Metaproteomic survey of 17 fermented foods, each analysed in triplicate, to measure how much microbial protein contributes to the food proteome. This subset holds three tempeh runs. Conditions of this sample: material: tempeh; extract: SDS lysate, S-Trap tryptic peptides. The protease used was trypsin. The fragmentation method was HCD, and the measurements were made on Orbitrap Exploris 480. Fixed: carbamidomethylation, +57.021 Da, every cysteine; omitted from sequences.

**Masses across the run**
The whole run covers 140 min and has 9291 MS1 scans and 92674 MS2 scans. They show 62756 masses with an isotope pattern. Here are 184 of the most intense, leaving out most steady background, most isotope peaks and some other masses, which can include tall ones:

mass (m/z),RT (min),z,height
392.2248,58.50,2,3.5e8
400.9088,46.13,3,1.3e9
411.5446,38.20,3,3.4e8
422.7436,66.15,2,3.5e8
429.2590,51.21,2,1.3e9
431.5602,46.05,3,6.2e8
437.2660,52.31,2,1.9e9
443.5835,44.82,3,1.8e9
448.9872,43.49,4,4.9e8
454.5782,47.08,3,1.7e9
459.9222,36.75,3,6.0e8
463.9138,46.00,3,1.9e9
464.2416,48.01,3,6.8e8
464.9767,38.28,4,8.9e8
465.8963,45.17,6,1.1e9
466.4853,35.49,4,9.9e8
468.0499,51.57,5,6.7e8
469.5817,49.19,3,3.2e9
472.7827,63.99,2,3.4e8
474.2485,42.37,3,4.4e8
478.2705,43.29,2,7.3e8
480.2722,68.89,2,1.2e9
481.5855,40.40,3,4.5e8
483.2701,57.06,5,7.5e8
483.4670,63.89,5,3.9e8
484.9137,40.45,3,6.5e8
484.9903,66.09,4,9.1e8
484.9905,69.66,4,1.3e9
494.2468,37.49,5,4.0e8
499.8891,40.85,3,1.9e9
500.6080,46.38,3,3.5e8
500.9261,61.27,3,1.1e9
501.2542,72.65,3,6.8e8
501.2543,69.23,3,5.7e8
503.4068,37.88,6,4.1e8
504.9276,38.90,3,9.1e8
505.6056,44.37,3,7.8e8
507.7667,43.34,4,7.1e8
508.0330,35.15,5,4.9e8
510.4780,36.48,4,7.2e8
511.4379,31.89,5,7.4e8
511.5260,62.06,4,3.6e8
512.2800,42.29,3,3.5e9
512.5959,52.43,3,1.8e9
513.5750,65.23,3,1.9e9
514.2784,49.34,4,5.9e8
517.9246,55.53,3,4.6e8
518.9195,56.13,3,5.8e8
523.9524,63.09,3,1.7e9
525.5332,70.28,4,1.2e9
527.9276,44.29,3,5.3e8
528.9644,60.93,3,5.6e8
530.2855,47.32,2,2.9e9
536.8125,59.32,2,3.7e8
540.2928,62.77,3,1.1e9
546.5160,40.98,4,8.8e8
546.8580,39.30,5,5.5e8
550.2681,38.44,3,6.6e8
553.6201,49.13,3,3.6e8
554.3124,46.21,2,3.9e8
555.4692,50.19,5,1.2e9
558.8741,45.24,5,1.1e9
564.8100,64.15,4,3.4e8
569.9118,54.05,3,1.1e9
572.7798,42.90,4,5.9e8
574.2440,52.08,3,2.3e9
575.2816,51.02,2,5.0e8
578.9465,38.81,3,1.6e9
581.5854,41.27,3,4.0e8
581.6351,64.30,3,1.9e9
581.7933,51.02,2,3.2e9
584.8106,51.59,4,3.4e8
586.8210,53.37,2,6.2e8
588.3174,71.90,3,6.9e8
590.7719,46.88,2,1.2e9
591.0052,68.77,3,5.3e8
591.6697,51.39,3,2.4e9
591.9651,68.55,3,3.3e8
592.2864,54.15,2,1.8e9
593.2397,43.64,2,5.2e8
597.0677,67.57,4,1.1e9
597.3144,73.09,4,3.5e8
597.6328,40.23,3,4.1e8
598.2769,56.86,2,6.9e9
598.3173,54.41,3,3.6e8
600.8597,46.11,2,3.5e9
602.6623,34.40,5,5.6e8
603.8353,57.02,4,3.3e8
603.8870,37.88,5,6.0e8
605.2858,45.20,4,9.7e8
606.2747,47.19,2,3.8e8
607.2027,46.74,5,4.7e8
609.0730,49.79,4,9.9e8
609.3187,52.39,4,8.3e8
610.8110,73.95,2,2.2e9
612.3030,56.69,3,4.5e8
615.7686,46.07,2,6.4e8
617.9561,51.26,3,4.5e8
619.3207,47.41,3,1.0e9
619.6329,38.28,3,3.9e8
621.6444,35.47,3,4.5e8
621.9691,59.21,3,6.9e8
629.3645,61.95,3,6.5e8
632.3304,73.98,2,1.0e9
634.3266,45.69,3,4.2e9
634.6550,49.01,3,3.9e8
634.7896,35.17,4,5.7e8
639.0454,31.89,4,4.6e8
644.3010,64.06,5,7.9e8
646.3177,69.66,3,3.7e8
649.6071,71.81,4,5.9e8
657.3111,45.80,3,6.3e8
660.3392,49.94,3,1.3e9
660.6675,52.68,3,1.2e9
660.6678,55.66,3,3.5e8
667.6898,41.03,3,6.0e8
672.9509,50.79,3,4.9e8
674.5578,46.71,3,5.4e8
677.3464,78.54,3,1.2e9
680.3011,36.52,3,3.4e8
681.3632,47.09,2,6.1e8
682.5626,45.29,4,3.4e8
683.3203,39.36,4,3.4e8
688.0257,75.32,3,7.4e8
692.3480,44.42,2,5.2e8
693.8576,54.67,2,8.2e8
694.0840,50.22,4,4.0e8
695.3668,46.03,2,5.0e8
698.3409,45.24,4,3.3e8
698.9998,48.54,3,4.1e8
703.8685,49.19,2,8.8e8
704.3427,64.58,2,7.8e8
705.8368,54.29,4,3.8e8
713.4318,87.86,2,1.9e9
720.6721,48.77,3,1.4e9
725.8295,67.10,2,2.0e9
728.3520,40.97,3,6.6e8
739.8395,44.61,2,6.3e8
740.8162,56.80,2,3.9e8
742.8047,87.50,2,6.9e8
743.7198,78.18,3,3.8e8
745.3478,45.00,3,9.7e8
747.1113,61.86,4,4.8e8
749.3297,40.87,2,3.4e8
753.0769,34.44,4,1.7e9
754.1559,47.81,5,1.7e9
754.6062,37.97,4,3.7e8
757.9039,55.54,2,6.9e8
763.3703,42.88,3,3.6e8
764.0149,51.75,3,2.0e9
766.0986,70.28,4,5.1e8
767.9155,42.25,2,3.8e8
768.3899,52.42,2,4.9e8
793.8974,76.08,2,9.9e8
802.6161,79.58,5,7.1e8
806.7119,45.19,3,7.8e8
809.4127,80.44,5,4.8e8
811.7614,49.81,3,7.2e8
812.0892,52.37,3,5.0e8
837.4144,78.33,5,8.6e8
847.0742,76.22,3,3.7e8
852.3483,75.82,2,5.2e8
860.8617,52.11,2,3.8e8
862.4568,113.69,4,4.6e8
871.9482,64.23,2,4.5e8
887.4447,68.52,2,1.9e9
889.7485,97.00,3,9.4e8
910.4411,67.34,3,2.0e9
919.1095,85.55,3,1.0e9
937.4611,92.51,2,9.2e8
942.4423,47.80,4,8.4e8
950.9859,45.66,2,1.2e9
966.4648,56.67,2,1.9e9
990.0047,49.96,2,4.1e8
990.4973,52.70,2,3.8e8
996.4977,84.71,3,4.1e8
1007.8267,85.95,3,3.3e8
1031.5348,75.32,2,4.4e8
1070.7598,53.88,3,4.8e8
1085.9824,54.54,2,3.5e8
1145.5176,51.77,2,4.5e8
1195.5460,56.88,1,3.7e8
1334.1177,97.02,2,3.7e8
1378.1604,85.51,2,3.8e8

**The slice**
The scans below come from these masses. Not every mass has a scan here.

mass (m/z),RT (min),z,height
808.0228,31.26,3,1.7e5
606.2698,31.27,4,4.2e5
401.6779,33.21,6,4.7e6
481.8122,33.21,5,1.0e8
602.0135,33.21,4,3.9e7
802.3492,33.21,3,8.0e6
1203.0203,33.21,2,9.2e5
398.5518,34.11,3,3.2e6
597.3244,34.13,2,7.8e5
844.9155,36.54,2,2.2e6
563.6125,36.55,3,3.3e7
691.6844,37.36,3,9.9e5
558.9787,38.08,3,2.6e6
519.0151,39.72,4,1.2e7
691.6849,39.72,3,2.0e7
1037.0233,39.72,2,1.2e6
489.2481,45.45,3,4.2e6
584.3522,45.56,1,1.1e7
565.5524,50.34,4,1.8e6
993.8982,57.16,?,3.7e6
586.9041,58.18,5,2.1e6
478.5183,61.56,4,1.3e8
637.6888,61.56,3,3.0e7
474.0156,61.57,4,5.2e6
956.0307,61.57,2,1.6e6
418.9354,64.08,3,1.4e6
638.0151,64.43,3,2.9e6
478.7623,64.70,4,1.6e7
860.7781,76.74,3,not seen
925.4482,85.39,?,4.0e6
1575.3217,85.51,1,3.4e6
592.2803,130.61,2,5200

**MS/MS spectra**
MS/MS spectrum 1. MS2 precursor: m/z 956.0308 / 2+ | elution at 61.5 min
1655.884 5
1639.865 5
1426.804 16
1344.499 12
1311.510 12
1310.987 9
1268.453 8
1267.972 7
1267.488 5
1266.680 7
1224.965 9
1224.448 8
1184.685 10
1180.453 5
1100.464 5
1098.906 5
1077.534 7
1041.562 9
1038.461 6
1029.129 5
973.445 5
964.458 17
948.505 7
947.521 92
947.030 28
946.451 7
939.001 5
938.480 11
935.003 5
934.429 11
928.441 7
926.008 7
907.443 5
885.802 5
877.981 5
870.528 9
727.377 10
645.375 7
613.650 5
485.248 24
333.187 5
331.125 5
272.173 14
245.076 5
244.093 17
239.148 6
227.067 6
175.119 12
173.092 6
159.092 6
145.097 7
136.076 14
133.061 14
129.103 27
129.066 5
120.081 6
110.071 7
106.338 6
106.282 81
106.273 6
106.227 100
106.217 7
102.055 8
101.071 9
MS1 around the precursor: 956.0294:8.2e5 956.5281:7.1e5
Match: VRNDLENSLPKPYLPR
Probability correct: 99%
Identified fragments: 175.119 (y1); 272.173 (y2); 645.375 (y5); 870.528 (y7); 1184.685 (y10); 1426.804 (y12); 1655.884 (y14); 485.248 (b4); 727.377 (b6); 928.441 (b8); 1266.680 (b11); 1639.865 (b14); 239.148 (b2-NH3); 947.030 (precursor-H2O++); 947.521 (precursor-NH3++); 331.125 (int ENS); 102.055 (imm(E)); 136.076 (imm(Y))

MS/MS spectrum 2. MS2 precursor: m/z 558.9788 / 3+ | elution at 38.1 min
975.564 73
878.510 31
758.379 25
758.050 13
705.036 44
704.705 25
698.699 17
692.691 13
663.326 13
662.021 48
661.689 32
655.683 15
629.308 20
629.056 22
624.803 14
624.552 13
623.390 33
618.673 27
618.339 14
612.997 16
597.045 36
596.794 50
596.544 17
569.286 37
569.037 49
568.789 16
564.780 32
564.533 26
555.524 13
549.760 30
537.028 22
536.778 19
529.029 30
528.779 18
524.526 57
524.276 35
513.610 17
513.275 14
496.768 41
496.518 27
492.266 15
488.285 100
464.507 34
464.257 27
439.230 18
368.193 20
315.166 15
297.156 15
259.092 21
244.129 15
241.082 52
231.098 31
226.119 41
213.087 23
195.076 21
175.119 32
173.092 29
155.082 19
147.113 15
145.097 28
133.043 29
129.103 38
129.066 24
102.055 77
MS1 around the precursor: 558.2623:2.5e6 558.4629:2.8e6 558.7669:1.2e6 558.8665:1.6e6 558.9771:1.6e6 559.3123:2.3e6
Match: ATAAAAATAPPSAPPPGKK
Probability correct: 90%
Identified fragments: 147.113 (y1); 623.390 (y6); 878.510 (y9); 975.564 (y10); 488.285 (y10++); 173.092 (b2); 244.129 (b3); 315.166 (b4); 129.103 (y1-H2O); 155.082 (b2-H2O); 226.119 (b3-H2O); 297.156 (b4-H2O); 368.193 (b5-H2O); 439.230 (b6-H2O); 145.097 (a2)

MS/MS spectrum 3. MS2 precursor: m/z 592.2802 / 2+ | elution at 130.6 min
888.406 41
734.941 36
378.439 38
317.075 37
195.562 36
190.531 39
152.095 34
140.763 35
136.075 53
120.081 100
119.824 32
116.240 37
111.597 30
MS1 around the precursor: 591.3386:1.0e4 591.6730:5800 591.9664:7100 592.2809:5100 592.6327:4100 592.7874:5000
Match: TPPPGYVCHR
Probability correct: 45%
Identified fragments: 888.406 (y7); 136.075 (imm(Y))

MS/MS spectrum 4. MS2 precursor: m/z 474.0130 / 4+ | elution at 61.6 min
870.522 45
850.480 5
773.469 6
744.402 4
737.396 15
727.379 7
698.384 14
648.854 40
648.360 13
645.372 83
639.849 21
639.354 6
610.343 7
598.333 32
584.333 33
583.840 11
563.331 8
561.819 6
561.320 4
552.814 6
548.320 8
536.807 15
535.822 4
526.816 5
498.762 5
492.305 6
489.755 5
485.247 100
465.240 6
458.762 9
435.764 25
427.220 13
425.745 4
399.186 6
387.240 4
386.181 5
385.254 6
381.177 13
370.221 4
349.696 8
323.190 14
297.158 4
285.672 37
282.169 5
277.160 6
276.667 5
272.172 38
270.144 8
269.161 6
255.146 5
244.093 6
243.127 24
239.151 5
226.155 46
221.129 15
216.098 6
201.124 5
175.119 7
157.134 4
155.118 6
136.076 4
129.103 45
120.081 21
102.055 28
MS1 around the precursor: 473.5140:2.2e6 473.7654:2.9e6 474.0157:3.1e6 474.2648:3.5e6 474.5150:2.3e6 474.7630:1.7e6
Relative to scan 1, this peptide measures about 18.02 Da lighter. The peaks in common include that scan's b4, b6, y1, y2, y5 and y7.
Match: VRNDLENS(-18.01)LPKPYLPR
Probability correct: 85%
Identified fragments: 175.119 (y1); 272.172 (y2); 385.254 (y3); 548.320 (y4); 645.372 (y5); 323.190 (y5++); 773.469 (y6); 387.240 (y6++); 870.522 (y7); 435.764 (y7++); 492.305 (y8++); 526.816 (y9++); 583.840 (y10++); 648.360 (y11++); 370.221 (b3); 485.247 (b4); 243.127 (b4++); 598.333 (b5); 727.379 (b6); 255.146 (y2-NH3); 639.354 (y11-H2O++); 639.849 (y11-NH3++); 239.151 (b2-NH3); 120.081 (b2-NH3++); 216.098 (int EN-CO); 226.155 (int PK); 244.093 (int EN); 297.158 (int NS(-18.01)L); 386.181 (int RND); 102.055 (imm(E)); 136.076 (imm(Y))

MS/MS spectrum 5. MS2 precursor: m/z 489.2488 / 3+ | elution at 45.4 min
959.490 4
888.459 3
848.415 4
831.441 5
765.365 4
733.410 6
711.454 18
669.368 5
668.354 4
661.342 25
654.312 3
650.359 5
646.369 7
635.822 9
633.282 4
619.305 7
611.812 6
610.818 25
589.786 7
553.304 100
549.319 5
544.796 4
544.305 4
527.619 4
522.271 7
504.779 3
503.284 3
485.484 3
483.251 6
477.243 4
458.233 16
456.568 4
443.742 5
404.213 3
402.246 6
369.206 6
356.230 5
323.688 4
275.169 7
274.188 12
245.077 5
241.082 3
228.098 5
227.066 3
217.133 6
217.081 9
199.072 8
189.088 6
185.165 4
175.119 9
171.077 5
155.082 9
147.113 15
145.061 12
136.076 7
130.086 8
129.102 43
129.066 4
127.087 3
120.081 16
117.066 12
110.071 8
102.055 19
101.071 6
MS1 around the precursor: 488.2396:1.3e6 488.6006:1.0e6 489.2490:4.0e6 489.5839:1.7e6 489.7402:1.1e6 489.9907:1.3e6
Match: GSTDPTRTFVEGAK
Probability correct: 99%
Identified fragments: 147.113 (y1); 275.169 (y3); 404.213 (y4); 503.284 (y5); 650.359 (y6); 504.779 (y9++); 553.304 (y10++); 610.818 (y11++); 661.342 (y12++); 145.061 (b2); 129.102 (y1-H2O); 130.086 (y1-NH3); 544.305 (y10-H2O++); 544.796 (y10-NH3++); 228.098 (b3-H2O); 117.066 (a2); 101.071 (int GA-CO); 129.066 (int GA); 171.077 (int ST-H2O); 189.088 (int ST); 199.072 (int TD-H2O); 217.081 (int TD); 102.055 (imm(E)); 120.081 (imm(F))

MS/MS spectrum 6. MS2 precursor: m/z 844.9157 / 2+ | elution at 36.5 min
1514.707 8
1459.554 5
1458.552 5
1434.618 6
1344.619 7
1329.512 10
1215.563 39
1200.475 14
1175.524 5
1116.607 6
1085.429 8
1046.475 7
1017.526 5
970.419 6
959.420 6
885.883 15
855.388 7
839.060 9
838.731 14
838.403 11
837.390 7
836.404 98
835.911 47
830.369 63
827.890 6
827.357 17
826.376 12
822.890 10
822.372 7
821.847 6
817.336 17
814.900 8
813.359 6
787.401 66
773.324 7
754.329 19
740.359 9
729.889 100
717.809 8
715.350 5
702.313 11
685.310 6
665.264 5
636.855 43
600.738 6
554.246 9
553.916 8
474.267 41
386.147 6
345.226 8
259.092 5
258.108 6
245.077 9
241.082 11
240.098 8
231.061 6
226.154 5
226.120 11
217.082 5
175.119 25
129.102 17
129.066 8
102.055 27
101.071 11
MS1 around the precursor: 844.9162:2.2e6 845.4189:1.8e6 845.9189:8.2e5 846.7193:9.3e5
Match: DDADRVAQKTDEAVR
Probability correct: 99%
Identified fragments: 175.119 (y1); 345.226 (y3); 474.267 (y4); 1017.526 (y9); 1116.607 (y10); 636.855 (y11++); 729.889 (y13++); 787.401 (y14++); 231.061 (b2); 1215.563 (b11); 1344.619 (b12); 1514.707 (b14); 835.911 (precursor-H2O++); 836.404 (precursor-NH3++); 217.082 (int TD); 245.077 (int DE); 101.071 (imm(Q)); 102.055 (imm(E))

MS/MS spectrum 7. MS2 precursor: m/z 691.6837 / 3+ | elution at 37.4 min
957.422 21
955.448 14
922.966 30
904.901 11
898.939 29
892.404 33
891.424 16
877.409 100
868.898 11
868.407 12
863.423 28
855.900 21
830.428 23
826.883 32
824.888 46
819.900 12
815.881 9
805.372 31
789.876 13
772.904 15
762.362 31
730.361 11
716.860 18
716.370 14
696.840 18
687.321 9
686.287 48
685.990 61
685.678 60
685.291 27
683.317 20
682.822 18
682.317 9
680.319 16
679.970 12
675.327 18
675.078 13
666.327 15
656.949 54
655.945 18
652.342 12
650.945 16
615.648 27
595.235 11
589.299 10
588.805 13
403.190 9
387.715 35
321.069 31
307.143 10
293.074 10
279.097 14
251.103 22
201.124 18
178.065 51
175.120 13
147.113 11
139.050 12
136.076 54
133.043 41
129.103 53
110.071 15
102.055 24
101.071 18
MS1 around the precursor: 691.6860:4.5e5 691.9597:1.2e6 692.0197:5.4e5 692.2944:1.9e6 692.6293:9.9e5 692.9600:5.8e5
Match: EVGQDIQSKAQDTREAAAR
Probability correct: 90%
Identified fragments: 175.120 (y1); 387.715 (y7++); 652.342 (y12++); 716.370 (y13++); 772.904 (y14++); 830.428 (y15++); 922.966 (y17++); 615.648 (y17+++); 102.055 (a1); 201.124 (a2); 685.678 (precursor-H2O+++); 101.071 (imm(Q))

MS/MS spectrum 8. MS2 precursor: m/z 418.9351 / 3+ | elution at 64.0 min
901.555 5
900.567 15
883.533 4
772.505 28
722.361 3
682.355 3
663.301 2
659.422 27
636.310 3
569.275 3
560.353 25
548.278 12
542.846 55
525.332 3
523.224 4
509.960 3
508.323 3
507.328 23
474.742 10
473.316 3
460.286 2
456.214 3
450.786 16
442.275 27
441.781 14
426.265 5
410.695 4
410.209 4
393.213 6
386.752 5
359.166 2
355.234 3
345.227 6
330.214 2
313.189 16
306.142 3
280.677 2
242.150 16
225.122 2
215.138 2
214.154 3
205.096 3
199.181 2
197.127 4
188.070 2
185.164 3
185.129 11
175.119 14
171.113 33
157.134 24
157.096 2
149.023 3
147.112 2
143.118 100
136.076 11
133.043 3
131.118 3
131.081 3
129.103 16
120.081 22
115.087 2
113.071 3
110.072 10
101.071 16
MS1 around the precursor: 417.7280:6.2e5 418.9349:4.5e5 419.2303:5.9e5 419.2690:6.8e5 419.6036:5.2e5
Match: GLALQLVSKGIR
Probability correct: 99%
Identified fragments: 175.119 (y1); 345.227 (y3); 473.316 (y4); 560.353 (y5); 280.677 (y5++); 659.422 (y6); 330.214 (y6++); 772.505 (y7); 386.752 (y7++); 900.567 (y8); 450.786 (y8++); 507.328 (y9++); 542.846 (y10++); 171.113 (b2); 242.150 (b3); 355.234 (b4); 883.533 (y8-NH3); 441.781 (y8-H2O++); 442.275 (y8-NH3++); 143.118 (a2); 214.154 (a3); 157.134 (int LA-CO); 185.129 (int LA); 313.189 (int ALQ); 101.071 (imm(Q))

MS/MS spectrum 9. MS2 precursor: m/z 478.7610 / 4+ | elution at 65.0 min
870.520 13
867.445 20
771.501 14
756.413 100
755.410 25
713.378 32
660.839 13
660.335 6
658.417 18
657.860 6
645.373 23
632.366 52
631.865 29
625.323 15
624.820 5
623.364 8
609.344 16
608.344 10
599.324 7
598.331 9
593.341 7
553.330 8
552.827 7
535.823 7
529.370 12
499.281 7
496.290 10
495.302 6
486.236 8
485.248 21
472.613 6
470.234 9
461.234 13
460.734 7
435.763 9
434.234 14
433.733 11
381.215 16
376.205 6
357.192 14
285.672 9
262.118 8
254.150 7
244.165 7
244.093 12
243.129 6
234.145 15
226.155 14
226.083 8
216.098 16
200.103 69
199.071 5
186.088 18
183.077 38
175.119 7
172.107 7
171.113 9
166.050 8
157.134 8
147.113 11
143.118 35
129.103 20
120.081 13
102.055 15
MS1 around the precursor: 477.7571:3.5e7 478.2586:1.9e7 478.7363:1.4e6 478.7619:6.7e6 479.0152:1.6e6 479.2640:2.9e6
Match: VRNDLEN(+0.98)SLPKPYLPR
Probability correct: 40%
Identified fragments: 175.119 (y1); 645.373 (y5); 870.520 (y7); 435.763 (y7++); 535.823 (y9++); 593.341 (y10++); 657.860 (y11++); 485.248 (b4); 243.129 (b4++); 598.331 (b5); 120.081 (b2-NH3++); 102.055 (imm(E))

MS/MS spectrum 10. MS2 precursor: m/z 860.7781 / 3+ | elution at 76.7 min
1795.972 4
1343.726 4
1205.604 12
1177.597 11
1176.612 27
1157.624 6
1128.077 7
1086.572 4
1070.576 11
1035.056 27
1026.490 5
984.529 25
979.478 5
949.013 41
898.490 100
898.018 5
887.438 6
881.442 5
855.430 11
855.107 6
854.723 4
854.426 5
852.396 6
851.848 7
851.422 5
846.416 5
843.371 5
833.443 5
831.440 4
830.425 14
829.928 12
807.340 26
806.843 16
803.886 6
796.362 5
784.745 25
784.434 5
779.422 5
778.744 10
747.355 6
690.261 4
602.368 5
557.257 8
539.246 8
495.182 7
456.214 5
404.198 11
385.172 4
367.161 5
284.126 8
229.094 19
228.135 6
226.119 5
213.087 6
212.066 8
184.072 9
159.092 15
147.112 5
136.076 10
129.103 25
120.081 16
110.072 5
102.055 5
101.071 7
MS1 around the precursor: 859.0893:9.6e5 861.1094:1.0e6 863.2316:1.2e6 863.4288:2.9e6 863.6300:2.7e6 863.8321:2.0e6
Match: NNPDATATPGGVAASVAAAARLN(+0.98)ENVK
Probability correct: 45%
Close rivals: NNPDATATPGGVAASVAAAARLNEN(+0.98)VK [35%]
Identified fragments, taking the likeliest candidate: 147.112 (y1); 1086.572 (y10); 1157.624 (y11); 1343.726 (y13); 1795.972 (y19); 898.490 (y19++); 949.013 (y20++); 984.529 (y21++); 1035.056 (y22++); 1070.576 (y23++); 1128.077 (y24++); 1176.612 (y25++); 784.745 (y25+++); 229.094 (b2); 129.103 (y1-H2O); 784.434 (y16-NH3++); 212.066 (b2-NH3); 495.182 (b5-NH3); 855.107 (precursor-NH3+++); 213.087 (int PD); 228.135 (int GVA); 284.126 (int PDA); 385.172 (int PDAT); 557.257 (int PDATAT); 102.055 (imm(E))

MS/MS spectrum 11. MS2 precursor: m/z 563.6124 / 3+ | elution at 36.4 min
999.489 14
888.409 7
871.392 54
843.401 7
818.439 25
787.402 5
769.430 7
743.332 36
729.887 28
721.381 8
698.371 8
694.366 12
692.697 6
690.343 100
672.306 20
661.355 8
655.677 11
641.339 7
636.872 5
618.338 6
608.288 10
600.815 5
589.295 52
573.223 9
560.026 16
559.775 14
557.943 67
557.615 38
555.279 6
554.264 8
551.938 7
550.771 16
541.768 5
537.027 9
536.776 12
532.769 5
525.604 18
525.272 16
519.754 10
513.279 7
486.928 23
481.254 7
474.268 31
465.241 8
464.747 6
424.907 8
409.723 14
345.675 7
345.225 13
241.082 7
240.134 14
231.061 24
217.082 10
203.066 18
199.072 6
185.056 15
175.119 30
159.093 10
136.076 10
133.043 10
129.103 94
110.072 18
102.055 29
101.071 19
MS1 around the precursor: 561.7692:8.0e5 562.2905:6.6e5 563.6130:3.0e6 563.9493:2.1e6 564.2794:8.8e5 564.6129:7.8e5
Same neutral mass as scan 6, at another charge and at about the same time. Shared peaks include scan 6's b2, y1, y3, y4, y13++ and y14++.
Match: DDADRVAQKTDEAVR
Probability correct: 99%
Identified fragments: 175.119 (y1); 345.225 (y3); 474.268 (y4); 589.295 (y5); 690.343 (y6); 345.675 (y6++); 818.439 (y7); 409.723 (y7++); 694.366 (y12++); 729.887 (y13++); 486.928 (y13+++); 787.402 (y14++); 525.272 (y14+++); 231.061 (b2); 573.223 (b5); 743.332 (b7); 871.392 (b8); 999.489 (b9); 550.771 (b10++); 608.288 (b11++); 464.747 (y8-H2O++); 465.241 (y8-NH3++); 721.381 (y13-NH3++); 541.768 (b10-H2O++); 203.066 (a2); 843.401 (a8); 199.072 (int TD-H2O); 217.082 (int TD); 101.071 (imm(Q)); 102.055 (imm(E)); 525.604 (y14+++ M+1)

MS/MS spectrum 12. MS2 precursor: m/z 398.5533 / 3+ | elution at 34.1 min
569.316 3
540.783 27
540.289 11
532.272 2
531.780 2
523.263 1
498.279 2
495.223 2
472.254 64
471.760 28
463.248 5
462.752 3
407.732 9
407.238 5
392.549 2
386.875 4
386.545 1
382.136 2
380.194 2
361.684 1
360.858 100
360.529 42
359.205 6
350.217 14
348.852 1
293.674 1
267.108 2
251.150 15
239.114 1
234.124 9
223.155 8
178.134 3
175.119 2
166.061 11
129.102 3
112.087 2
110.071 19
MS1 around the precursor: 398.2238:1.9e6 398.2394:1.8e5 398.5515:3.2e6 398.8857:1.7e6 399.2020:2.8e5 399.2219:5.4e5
Match: LHEN(+0.98)IARPSR
Probability correct: 98%
Identified fragments: 175.119 (y1); 359.205 (y3); 293.674 (y5++); 350.217 (y6++); 407.732 (y7++); 472.254 (y8++); 540.783 (y9++); 360.858 (y9+++); 251.150 (b2); 380.194 (b3); 495.223 (b4); 498.279 (y4-NH3); 569.316 (y5-NH3); 463.248 (y8-H2O++); 531.780 (y9-H2O++); 532.272 (y9-NH3++); 223.155 (a2); 392.549 (precursor-H2O+++); 239.114 (int HE-CO); 267.108 (int HE); 382.136 (int HEN(+0.98)); 110.071 (imm(H)); 112.087 (imm(R-NH3))

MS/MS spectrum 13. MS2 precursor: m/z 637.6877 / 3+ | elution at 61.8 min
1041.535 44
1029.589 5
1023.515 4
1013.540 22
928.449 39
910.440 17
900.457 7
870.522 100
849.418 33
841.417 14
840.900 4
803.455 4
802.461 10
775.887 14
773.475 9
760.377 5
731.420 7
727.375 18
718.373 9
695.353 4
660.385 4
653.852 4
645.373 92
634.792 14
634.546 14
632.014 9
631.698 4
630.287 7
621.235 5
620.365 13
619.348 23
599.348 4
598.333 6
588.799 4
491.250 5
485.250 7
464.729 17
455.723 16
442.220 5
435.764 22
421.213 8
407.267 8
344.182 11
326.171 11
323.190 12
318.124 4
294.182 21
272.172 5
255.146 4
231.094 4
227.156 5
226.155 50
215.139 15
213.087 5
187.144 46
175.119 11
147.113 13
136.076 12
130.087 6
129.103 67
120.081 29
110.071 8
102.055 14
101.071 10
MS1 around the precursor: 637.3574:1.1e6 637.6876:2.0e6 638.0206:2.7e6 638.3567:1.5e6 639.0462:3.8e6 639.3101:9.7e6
Same neutral mass as scan 1, at another charge and at about the same time. Recurring here: scan 1's b4, b6, b8, y1, y2, y5 and y7.
Match: VRNDLENSLPKPYLPR
Probability correct: 99%
Identified fragments: 175.119 (y1); 272.172 (y2); 645.373 (y5); 323.190 (y5++); 773.475 (y6); 870.522 (y7); 435.764 (y7++); 485.250 (b4); 598.333 (b5); 727.375 (b6); 841.417 (b7); 421.213 (b7++); 928.449 (b8); 464.729 (b8++); 1041.535 (b9); 255.146 (y2-NH3); 120.081 (b2-NH3++); 910.440 (b8-H2O); 455.723 (b8-H2O++); 1023.515 (b9-H2O); 900.457 (a8); 1013.540 (a9); 632.014 (precursor-NH3+++); 226.155 (int PK); 102.055 (imm(E)); 136.076 (imm(Y)); 227.156 (int PK M+1)

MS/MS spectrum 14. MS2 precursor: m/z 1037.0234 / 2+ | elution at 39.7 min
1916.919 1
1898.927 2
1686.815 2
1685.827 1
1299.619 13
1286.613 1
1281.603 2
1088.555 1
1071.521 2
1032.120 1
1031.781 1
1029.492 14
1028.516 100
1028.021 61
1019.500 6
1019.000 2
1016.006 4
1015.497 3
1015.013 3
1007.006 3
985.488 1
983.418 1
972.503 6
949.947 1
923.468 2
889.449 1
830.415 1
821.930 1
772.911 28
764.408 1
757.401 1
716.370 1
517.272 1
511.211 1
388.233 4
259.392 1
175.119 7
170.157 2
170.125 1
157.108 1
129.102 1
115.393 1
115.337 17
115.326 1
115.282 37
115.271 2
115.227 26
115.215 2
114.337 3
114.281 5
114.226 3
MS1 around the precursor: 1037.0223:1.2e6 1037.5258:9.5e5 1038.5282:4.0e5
Same neutral mass as scan 7, at another charge, but 2 min later. Shared peaks include that scan's y1, y13++, y14++ and y15++.
Match: EVGQDIQSKAQDTREAAAR
Probability correct: 99%
Identified fragments: 175.119 (y1); 388.233 (y4); 517.272 (y5); 889.449 (y8); 1088.555 (y10); 716.370 (y13++); 772.911 (y14++); 830.415 (y15++); 972.503 (y18++); 985.488 (b9); 1299.619 (b12); 1685.827 (b15); 1898.927 (b18); 949.947 (b18++); 157.108 (y1-H2O); 757.401 (y7-NH3); 1071.521 (y10-NH3); 764.408 (y14-NH3++); 511.211 (b5-H2O); 1281.603 (b12-H2O); 1028.021 (precursor-H2O++); 1028.516 (precursor-NH3++)

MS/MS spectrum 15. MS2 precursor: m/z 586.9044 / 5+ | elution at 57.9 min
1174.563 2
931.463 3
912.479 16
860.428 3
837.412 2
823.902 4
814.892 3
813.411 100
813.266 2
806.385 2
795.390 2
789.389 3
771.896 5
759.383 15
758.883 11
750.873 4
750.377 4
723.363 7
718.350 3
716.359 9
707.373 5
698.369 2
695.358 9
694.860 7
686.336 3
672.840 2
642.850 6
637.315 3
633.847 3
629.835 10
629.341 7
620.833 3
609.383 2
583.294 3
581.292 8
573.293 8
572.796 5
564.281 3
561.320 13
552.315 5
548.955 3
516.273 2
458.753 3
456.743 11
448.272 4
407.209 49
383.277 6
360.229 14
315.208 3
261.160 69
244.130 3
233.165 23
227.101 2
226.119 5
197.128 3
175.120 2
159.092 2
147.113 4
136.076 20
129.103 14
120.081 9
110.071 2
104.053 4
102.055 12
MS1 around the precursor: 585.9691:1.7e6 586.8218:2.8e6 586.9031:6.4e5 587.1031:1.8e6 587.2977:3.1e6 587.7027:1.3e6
Match: RLLPEKGTPEYEEMINNHEKAYLR
Probability correct: 90%
Identified fragments: 175.120 (y1); 458.753 (y7++); 572.796 (y9++); 629.341 (y10++); 694.860 (y11++); 759.383 (y12++); 823.902 (y13++); 383.277 (b3); 448.272 (b8++); 561.320 (b10++); 642.850 (b11++); 707.373 (b12++); 771.896 (b13++); 837.412 (b14++); 564.281 (y9-NH3++); 620.833 (y10-NH3++); 750.377 (y12-H2O++); 750.873 (y12-NH3++); 814.892 (y13-H2O++); 360.229 (b6-H2O++); 552.315 (b10-H2O++); 633.847 (b11-H2O++); 698.369 (b12-H2O++); 583.294 (precursor-H2O^5); 102.055 (imm(E)); 104.053 (imm(M)); 110.071 (imm(H)); 136.076 (imm(Y)); 695.358 (y11++ M+1)
Likely also present: DKATAVGWAAAHFSAEK (3+, m/z 587.30): 147.113 (y1); 244.130 (b2); 581.292 (y5); 718.350 (y6); 789.389 (y7); 860.428 (y8); 931.463 (y9); 1174.563 (y11)

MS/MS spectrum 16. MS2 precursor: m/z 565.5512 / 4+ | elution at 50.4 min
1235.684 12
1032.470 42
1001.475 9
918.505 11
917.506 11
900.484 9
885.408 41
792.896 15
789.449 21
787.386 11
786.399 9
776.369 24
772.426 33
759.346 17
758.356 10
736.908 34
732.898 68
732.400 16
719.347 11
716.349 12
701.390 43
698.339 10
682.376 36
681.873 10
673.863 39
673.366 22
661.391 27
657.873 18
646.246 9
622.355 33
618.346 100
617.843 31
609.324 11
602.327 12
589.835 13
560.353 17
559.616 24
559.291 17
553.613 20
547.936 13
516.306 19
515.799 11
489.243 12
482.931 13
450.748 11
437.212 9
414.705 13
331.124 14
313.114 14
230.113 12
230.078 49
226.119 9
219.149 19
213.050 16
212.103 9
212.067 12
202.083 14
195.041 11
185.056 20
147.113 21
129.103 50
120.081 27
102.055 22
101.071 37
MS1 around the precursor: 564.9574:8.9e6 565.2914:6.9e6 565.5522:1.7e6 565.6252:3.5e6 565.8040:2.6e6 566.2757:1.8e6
Match: EKTEEVAASAGEALKNVGEKAK
Probability correct: 90%
Identified fragments: 147.113 (y1); 622.355 (y12++); 657.873 (y13++); 701.390 (y14++); 736.908 (y15++); 772.426 (y16++); 716.349 (b6); 787.386 (b7); 129.103 (y1-H2O); 698.339 (b6-H2O); 102.055 (a1)
Likely also present: DNTQGFLQQTGEKVK (3+, m/z 564.96): 230.078 (b2); 331.124 (b3); 661.391 (y6); 789.449 (y7); 917.506 (y8); 1032.470 (b9)

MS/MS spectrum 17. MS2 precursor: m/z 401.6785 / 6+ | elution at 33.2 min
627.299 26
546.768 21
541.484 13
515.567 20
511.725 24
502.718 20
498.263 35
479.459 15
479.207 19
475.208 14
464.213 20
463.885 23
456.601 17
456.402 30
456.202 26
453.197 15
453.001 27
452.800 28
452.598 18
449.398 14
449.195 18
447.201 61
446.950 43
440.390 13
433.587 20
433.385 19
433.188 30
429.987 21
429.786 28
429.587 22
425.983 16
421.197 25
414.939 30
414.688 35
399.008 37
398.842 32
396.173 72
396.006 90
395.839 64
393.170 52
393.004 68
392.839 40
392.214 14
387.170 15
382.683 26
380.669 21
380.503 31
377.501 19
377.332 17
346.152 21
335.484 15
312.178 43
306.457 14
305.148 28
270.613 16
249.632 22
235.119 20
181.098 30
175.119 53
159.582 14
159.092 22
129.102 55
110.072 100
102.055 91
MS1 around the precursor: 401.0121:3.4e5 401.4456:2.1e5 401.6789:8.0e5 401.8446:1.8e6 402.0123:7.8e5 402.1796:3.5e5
Match: (-17.03)-QPHQEEEHEQKEEHEWHR
Probability correct: 99%
Identified fragments: 175.119 (y1); 312.178 (y2); 498.263 (y3); 249.632 (y3++); 627.299 (y4); 382.683 (y5++); 447.201 (y6++); 511.725 (y7++); 515.567 (y11+++); 346.152 (b3); 305.148 (y4-H2O++); 502.718 (y7-H2O++); 456.202 (b4-H2O); 181.098 (a2); 398.842 (precursor-NH3^6); 102.055 (imm(E)); 110.072 (imm(H)); 159.092 (imm(W)); 399.008 (precursor-NH3^6 M+1)

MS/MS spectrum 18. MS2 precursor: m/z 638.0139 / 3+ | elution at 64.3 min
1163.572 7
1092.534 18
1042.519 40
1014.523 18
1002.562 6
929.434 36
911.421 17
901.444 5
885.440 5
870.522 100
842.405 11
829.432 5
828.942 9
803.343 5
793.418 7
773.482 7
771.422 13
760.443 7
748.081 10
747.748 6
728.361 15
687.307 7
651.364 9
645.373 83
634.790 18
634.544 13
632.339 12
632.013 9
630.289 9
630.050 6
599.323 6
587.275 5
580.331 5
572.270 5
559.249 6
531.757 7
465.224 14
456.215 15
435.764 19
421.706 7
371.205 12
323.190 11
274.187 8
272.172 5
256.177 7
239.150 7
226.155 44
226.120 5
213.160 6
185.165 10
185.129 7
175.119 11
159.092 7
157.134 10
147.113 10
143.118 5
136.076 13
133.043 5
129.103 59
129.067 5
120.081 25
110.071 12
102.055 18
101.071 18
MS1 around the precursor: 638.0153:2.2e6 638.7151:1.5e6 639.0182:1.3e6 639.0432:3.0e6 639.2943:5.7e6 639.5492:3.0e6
Against scan 1, the neutral mass is about 0.97 Da heavier. The peaks in common include that scan's y1, y2, y5 and y7. Moved by the same mass: scan 1's b6 to 728.361, b8 to 929.434.
Match: VRN(+0.98)DLENSLPKPYLPR
Probability correct: 99%
Identified fragments: 175.119 (y1); 272.172 (y2); 645.373 (y5); 323.190 (y5++); 870.522 (y7); 435.764 (y7++); 771.422 (y13++); 828.942 (y14++); 256.177 (b2); 371.205 (b3); 599.323 (b5); 728.361 (b6); 842.405 (b7); 421.706 (b7++); 929.434 (b8); 465.224 (b8++); 1042.519 (b9); 239.150 (b2-NH3); 120.081 (b2-NH3++); 911.421 (b8-H2O); 456.215 (b8-H2O++); 901.444 (a8); 1014.523 (a9); 632.013 (precursor-H2O+++); 632.339 (precursor-NH3+++); 226.155 (int PK); 102.055 (imm(E)); 136.076 (imm(Y))

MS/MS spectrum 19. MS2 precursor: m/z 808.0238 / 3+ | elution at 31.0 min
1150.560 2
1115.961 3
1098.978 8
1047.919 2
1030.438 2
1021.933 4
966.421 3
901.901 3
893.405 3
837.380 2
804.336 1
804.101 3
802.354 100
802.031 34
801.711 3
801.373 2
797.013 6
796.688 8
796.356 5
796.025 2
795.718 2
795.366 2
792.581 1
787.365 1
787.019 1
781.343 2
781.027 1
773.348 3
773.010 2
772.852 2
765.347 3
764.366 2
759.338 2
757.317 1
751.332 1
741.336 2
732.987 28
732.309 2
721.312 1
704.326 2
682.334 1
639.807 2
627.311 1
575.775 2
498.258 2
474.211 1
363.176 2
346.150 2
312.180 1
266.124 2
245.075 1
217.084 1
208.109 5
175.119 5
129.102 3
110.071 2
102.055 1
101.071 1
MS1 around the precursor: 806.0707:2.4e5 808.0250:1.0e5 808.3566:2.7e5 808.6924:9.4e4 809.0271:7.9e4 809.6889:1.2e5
Against scan 17, the neutral mass is about 17.02 Da heavier. Recurring here: that scan's y1, y2, y3 and y4. Moved by the same mass: scan 17's b3 to 363.176.
Match: QPHQEEEHEQKEEHEWHR
Probability correct: 99%
Identified fragments: 175.119 (y1); 312.180 (y2); 498.258 (y3); 627.311 (y4); 764.366 (y5); 893.405 (y6); 1150.560 (y8); 575.775 (y8++); 639.807 (y9++); 704.326 (y10++); 772.852 (y11++); 837.380 (y12++); 901.901 (y13++); 966.421 (y14++); 1030.438 (y15++); 1098.978 (y16++); 732.987 (y16+++); 363.176 (b3); 765.347 (b12++); 1021.933 (y15-NH3++); 208.109 (b2-H2O); 346.150 (b3-NH3); 474.211 (b4-NH3); 732.309 (b6-NH3); 1115.961 (b17-NH3++); 101.071 (a1); 802.031 (precursor-H2O+++); 802.354 (precursor-NH3+++); 266.124 (int HQ); 102.055 (imm(E)); 110.071 (imm(H)); 773.348 (y11++ M+1)

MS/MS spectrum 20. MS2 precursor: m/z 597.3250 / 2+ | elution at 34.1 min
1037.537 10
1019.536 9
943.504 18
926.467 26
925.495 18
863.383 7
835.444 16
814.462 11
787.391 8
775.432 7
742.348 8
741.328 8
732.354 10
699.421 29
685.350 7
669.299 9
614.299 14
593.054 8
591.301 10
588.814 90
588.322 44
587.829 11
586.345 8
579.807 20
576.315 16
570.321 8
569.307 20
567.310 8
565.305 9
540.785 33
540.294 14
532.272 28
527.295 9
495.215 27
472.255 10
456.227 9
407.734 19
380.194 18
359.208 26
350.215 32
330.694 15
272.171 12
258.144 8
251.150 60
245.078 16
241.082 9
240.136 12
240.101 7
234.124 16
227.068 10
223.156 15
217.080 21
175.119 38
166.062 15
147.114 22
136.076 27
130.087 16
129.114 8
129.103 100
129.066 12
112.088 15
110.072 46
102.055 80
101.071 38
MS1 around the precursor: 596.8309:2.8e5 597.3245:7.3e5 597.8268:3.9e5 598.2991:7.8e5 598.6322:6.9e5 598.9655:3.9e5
The same neutral mass as scan 12, in a different charge state and at about the same time. Recurring here: scan 12's b3, b4, y1, y3, y6++, y7++, y8++ and y9++.
Match: LHEN(+0.98)IARPSR
Probability correct: 99%
Identified fragments: 175.119 (y1); 359.208 (y3); 586.345 (y5); 699.421 (y6); 350.215 (y6++); 814.462 (y7); 407.734 (y7++); 943.504 (y8); 472.255 (y8++); 540.785 (y9++); 251.150 (b2); 380.194 (b3); 495.215 (b4); 835.444 (b7); 1019.536 (b9); 569.307 (y5-NH3); 925.495 (y8-H2O); 926.467 (y8-NH3); 532.272 (y9-NH3++); 223.156 (a2); 588.322 (precursor-H2O++); 588.814 (precursor-NH3++); 227.068 (int EN(+0.98)-H2O); 245.078 (int EN(+0.98)); 102.055 (imm(E)); 110.072 (imm(H)); 112.088 (imm(R-NH3)); 129.114 (imm(R))

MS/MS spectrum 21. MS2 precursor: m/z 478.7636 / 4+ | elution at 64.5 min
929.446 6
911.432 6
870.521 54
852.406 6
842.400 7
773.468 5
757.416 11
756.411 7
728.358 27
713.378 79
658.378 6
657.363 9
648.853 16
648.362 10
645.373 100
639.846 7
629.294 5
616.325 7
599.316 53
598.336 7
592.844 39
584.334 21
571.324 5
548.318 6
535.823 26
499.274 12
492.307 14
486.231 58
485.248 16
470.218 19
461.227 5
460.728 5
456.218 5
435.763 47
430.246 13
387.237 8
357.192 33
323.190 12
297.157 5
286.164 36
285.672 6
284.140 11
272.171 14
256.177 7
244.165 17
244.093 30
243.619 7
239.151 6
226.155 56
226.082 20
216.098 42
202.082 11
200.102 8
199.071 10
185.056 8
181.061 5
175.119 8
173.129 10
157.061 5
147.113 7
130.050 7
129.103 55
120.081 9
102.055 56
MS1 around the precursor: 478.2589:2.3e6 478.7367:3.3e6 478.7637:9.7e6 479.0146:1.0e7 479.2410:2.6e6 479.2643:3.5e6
The same neutral mass as scan 18, at another charge and at about the same time. The peaks in common include scan 18's b6, b7, y1, y2, y5, y5++, y7 and y7++.
Match: VRN(+0.98)DLENSLPKPYLPR
Probability correct: 95%
Identified fragments: 175.119 (y1); 272.171 (y2); 548.318 (y4); 645.373 (y5); 323.190 (y5++); 773.468 (y6); 387.237 (y6++); 870.521 (y7); 435.763 (y7++); 492.307 (y8++); 535.823 (y9++); 592.844 (y10++); 657.363 (y11++); 256.177 (b2); 486.231 (b4); 243.619 (b4++); 599.316 (b5); 728.358 (b6); 842.400 (b7); 584.334 (y10-NH3++); 648.362 (y11-H2O++); 648.853 (y11-NH3++); 239.151 (b2-NH3); 120.081 (b2-NH3++); 456.218 (b8-H2O++); 571.324 (a5); 202.082 (int NS); 216.098 (int EN-CO); 226.082 (int EN-H2O); 226.155 (int PK); 244.093 (int EN); 102.055 (imm(E))

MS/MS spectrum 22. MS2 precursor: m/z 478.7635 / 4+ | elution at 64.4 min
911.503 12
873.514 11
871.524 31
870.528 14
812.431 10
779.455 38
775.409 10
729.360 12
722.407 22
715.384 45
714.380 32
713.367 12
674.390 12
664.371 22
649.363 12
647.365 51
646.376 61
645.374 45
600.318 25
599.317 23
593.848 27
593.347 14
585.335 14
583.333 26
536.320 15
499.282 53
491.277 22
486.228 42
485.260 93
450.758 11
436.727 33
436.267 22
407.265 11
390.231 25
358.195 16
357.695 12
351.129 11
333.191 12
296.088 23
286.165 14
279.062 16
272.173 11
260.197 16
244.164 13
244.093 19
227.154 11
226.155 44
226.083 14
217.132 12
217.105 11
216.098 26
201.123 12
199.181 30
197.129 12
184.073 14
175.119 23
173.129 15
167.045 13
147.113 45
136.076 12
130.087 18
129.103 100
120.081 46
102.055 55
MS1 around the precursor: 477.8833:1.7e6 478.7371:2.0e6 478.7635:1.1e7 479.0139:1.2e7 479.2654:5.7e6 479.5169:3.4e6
The same precursor as scan 21 and at about the same time. Shared peaks include that scan's b4, b5, y1, y2, y5 and y7.
Match: VRN(+0.98)DLENSLPKPYLPR
Probability correct: 75%
Identified fragments: 175.119 (y1); 272.173 (y2); 645.374 (y5); 870.528 (y7); 486.228 (b4); 599.317 (b5); 120.081 (b2-NH3++); 812.431 (b14-NH3++); 102.055 (imm(E)); 136.076 (imm(Y))

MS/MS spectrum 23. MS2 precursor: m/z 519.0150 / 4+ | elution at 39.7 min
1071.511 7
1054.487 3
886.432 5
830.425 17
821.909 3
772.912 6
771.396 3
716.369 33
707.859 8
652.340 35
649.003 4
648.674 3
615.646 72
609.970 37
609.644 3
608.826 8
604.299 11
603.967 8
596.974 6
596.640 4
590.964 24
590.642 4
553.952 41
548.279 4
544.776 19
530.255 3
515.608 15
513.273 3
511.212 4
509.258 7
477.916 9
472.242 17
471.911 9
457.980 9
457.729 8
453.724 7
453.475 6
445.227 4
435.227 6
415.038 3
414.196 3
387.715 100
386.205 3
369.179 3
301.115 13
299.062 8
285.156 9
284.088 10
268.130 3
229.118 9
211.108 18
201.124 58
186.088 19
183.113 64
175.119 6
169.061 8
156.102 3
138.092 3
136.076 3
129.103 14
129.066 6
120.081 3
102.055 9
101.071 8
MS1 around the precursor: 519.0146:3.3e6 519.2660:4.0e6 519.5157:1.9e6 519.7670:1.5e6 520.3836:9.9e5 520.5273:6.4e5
The same neutral mass as scan 14, at another charge and at about the same time. Recurring here: that scan's y1, y13++, y14++ and y15++.
Match: EVGQDIQSKAQDTREAAAR
Probability correct: 99%
Identified fragments: 175.119 (y1); 387.715 (y7++); 445.227 (y8++); 509.258 (y9++); 544.776 (y10++); 608.826 (y11++); 652.340 (y12++); 435.227 (y12+++); 716.369 (y13++); 477.916 (y13+++); 772.912 (y14++); 515.608 (y14+++); 830.425 (y15++); 553.952 (y15+++); 596.640 (y16+++); 615.646 (y17+++); 648.674 (y18+++); 229.118 (b2); 414.196 (b4); 609.970 (b17+++); 1071.511 (y10-NH3); 707.859 (y13-NH3++); 821.909 (y15-NH3++); 211.108 (b2-H2O); 268.130 (b3-H2O); 511.212 (b5-H2O); 102.055 (a1); 201.124 (a2); 386.205 (a4); 186.088 (int GQ); 285.156 (int VGQ); 301.115 (int GQD); 101.071 (imm(Q)); 596.974 (y16+++ M+1); 649.003 (y18+++ M+1)

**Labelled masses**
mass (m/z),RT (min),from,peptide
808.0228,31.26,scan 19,QPHQEEEHEQKEEHEWHR
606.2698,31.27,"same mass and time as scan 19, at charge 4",QPHQEEEHEQKEEHEWHR
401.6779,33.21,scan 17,(-17.03)-QPHQEEEHEQKEEHEWHR
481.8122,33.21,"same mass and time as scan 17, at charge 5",(-17.03)-QPHQEEEHEQKEEHEWHR
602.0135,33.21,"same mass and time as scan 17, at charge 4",(-17.03)-QPHQEEEHEQKEEHEWHR
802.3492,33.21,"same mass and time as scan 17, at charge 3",(-17.03)-QPHQEEEHEQKEEHEWHR
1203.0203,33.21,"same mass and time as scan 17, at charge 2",(-17.03)-QPHQEEEHEQKEEHEWHR
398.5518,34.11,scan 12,LHEN(+0.98)IARPSR
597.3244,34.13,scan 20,LHEN(+0.98)IARPSR
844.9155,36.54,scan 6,DDADRVAQKTDEAVR
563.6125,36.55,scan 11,DDADRVAQKTDEAVR
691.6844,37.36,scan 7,EVGQDIQSKAQDTREAAAR
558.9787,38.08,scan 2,ATAAAAATAPPSAPPPGKK
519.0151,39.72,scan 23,EVGQDIQSKAQDTREAAAR
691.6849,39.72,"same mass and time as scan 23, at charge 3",EVGQDIQSKAQDTREAAAR
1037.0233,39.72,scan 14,EVGQDIQSKAQDTREAAAR
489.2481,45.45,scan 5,GSTDPTRTFVEGAK
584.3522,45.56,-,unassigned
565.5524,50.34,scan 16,EKTEEVAASAGEALKNVGEKAK
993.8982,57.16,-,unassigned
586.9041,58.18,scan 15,RLLPEKGTPEYEEMINNHEKAYLR
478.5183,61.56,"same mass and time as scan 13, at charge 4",VRNDLENSLPKPYLPR
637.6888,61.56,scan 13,VRNDLENSLPKPYLPR
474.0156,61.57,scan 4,VRNDLENS(-18.01)LPKPYLPR
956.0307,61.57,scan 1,VRNDLENSLPKPYLPR
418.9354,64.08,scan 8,GLALQLVSKGIR
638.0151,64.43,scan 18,VRN(+0.98)DLENSLPKPYLPR
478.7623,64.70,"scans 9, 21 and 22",VRN(+0.98)DLENSLPKPYLPR
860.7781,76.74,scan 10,NNPDATATPGGVAASVAAAARLN(+0.98)ENVK (only a guess)
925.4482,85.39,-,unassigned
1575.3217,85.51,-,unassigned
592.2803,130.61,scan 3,TPPPGYVCHR (only a guess)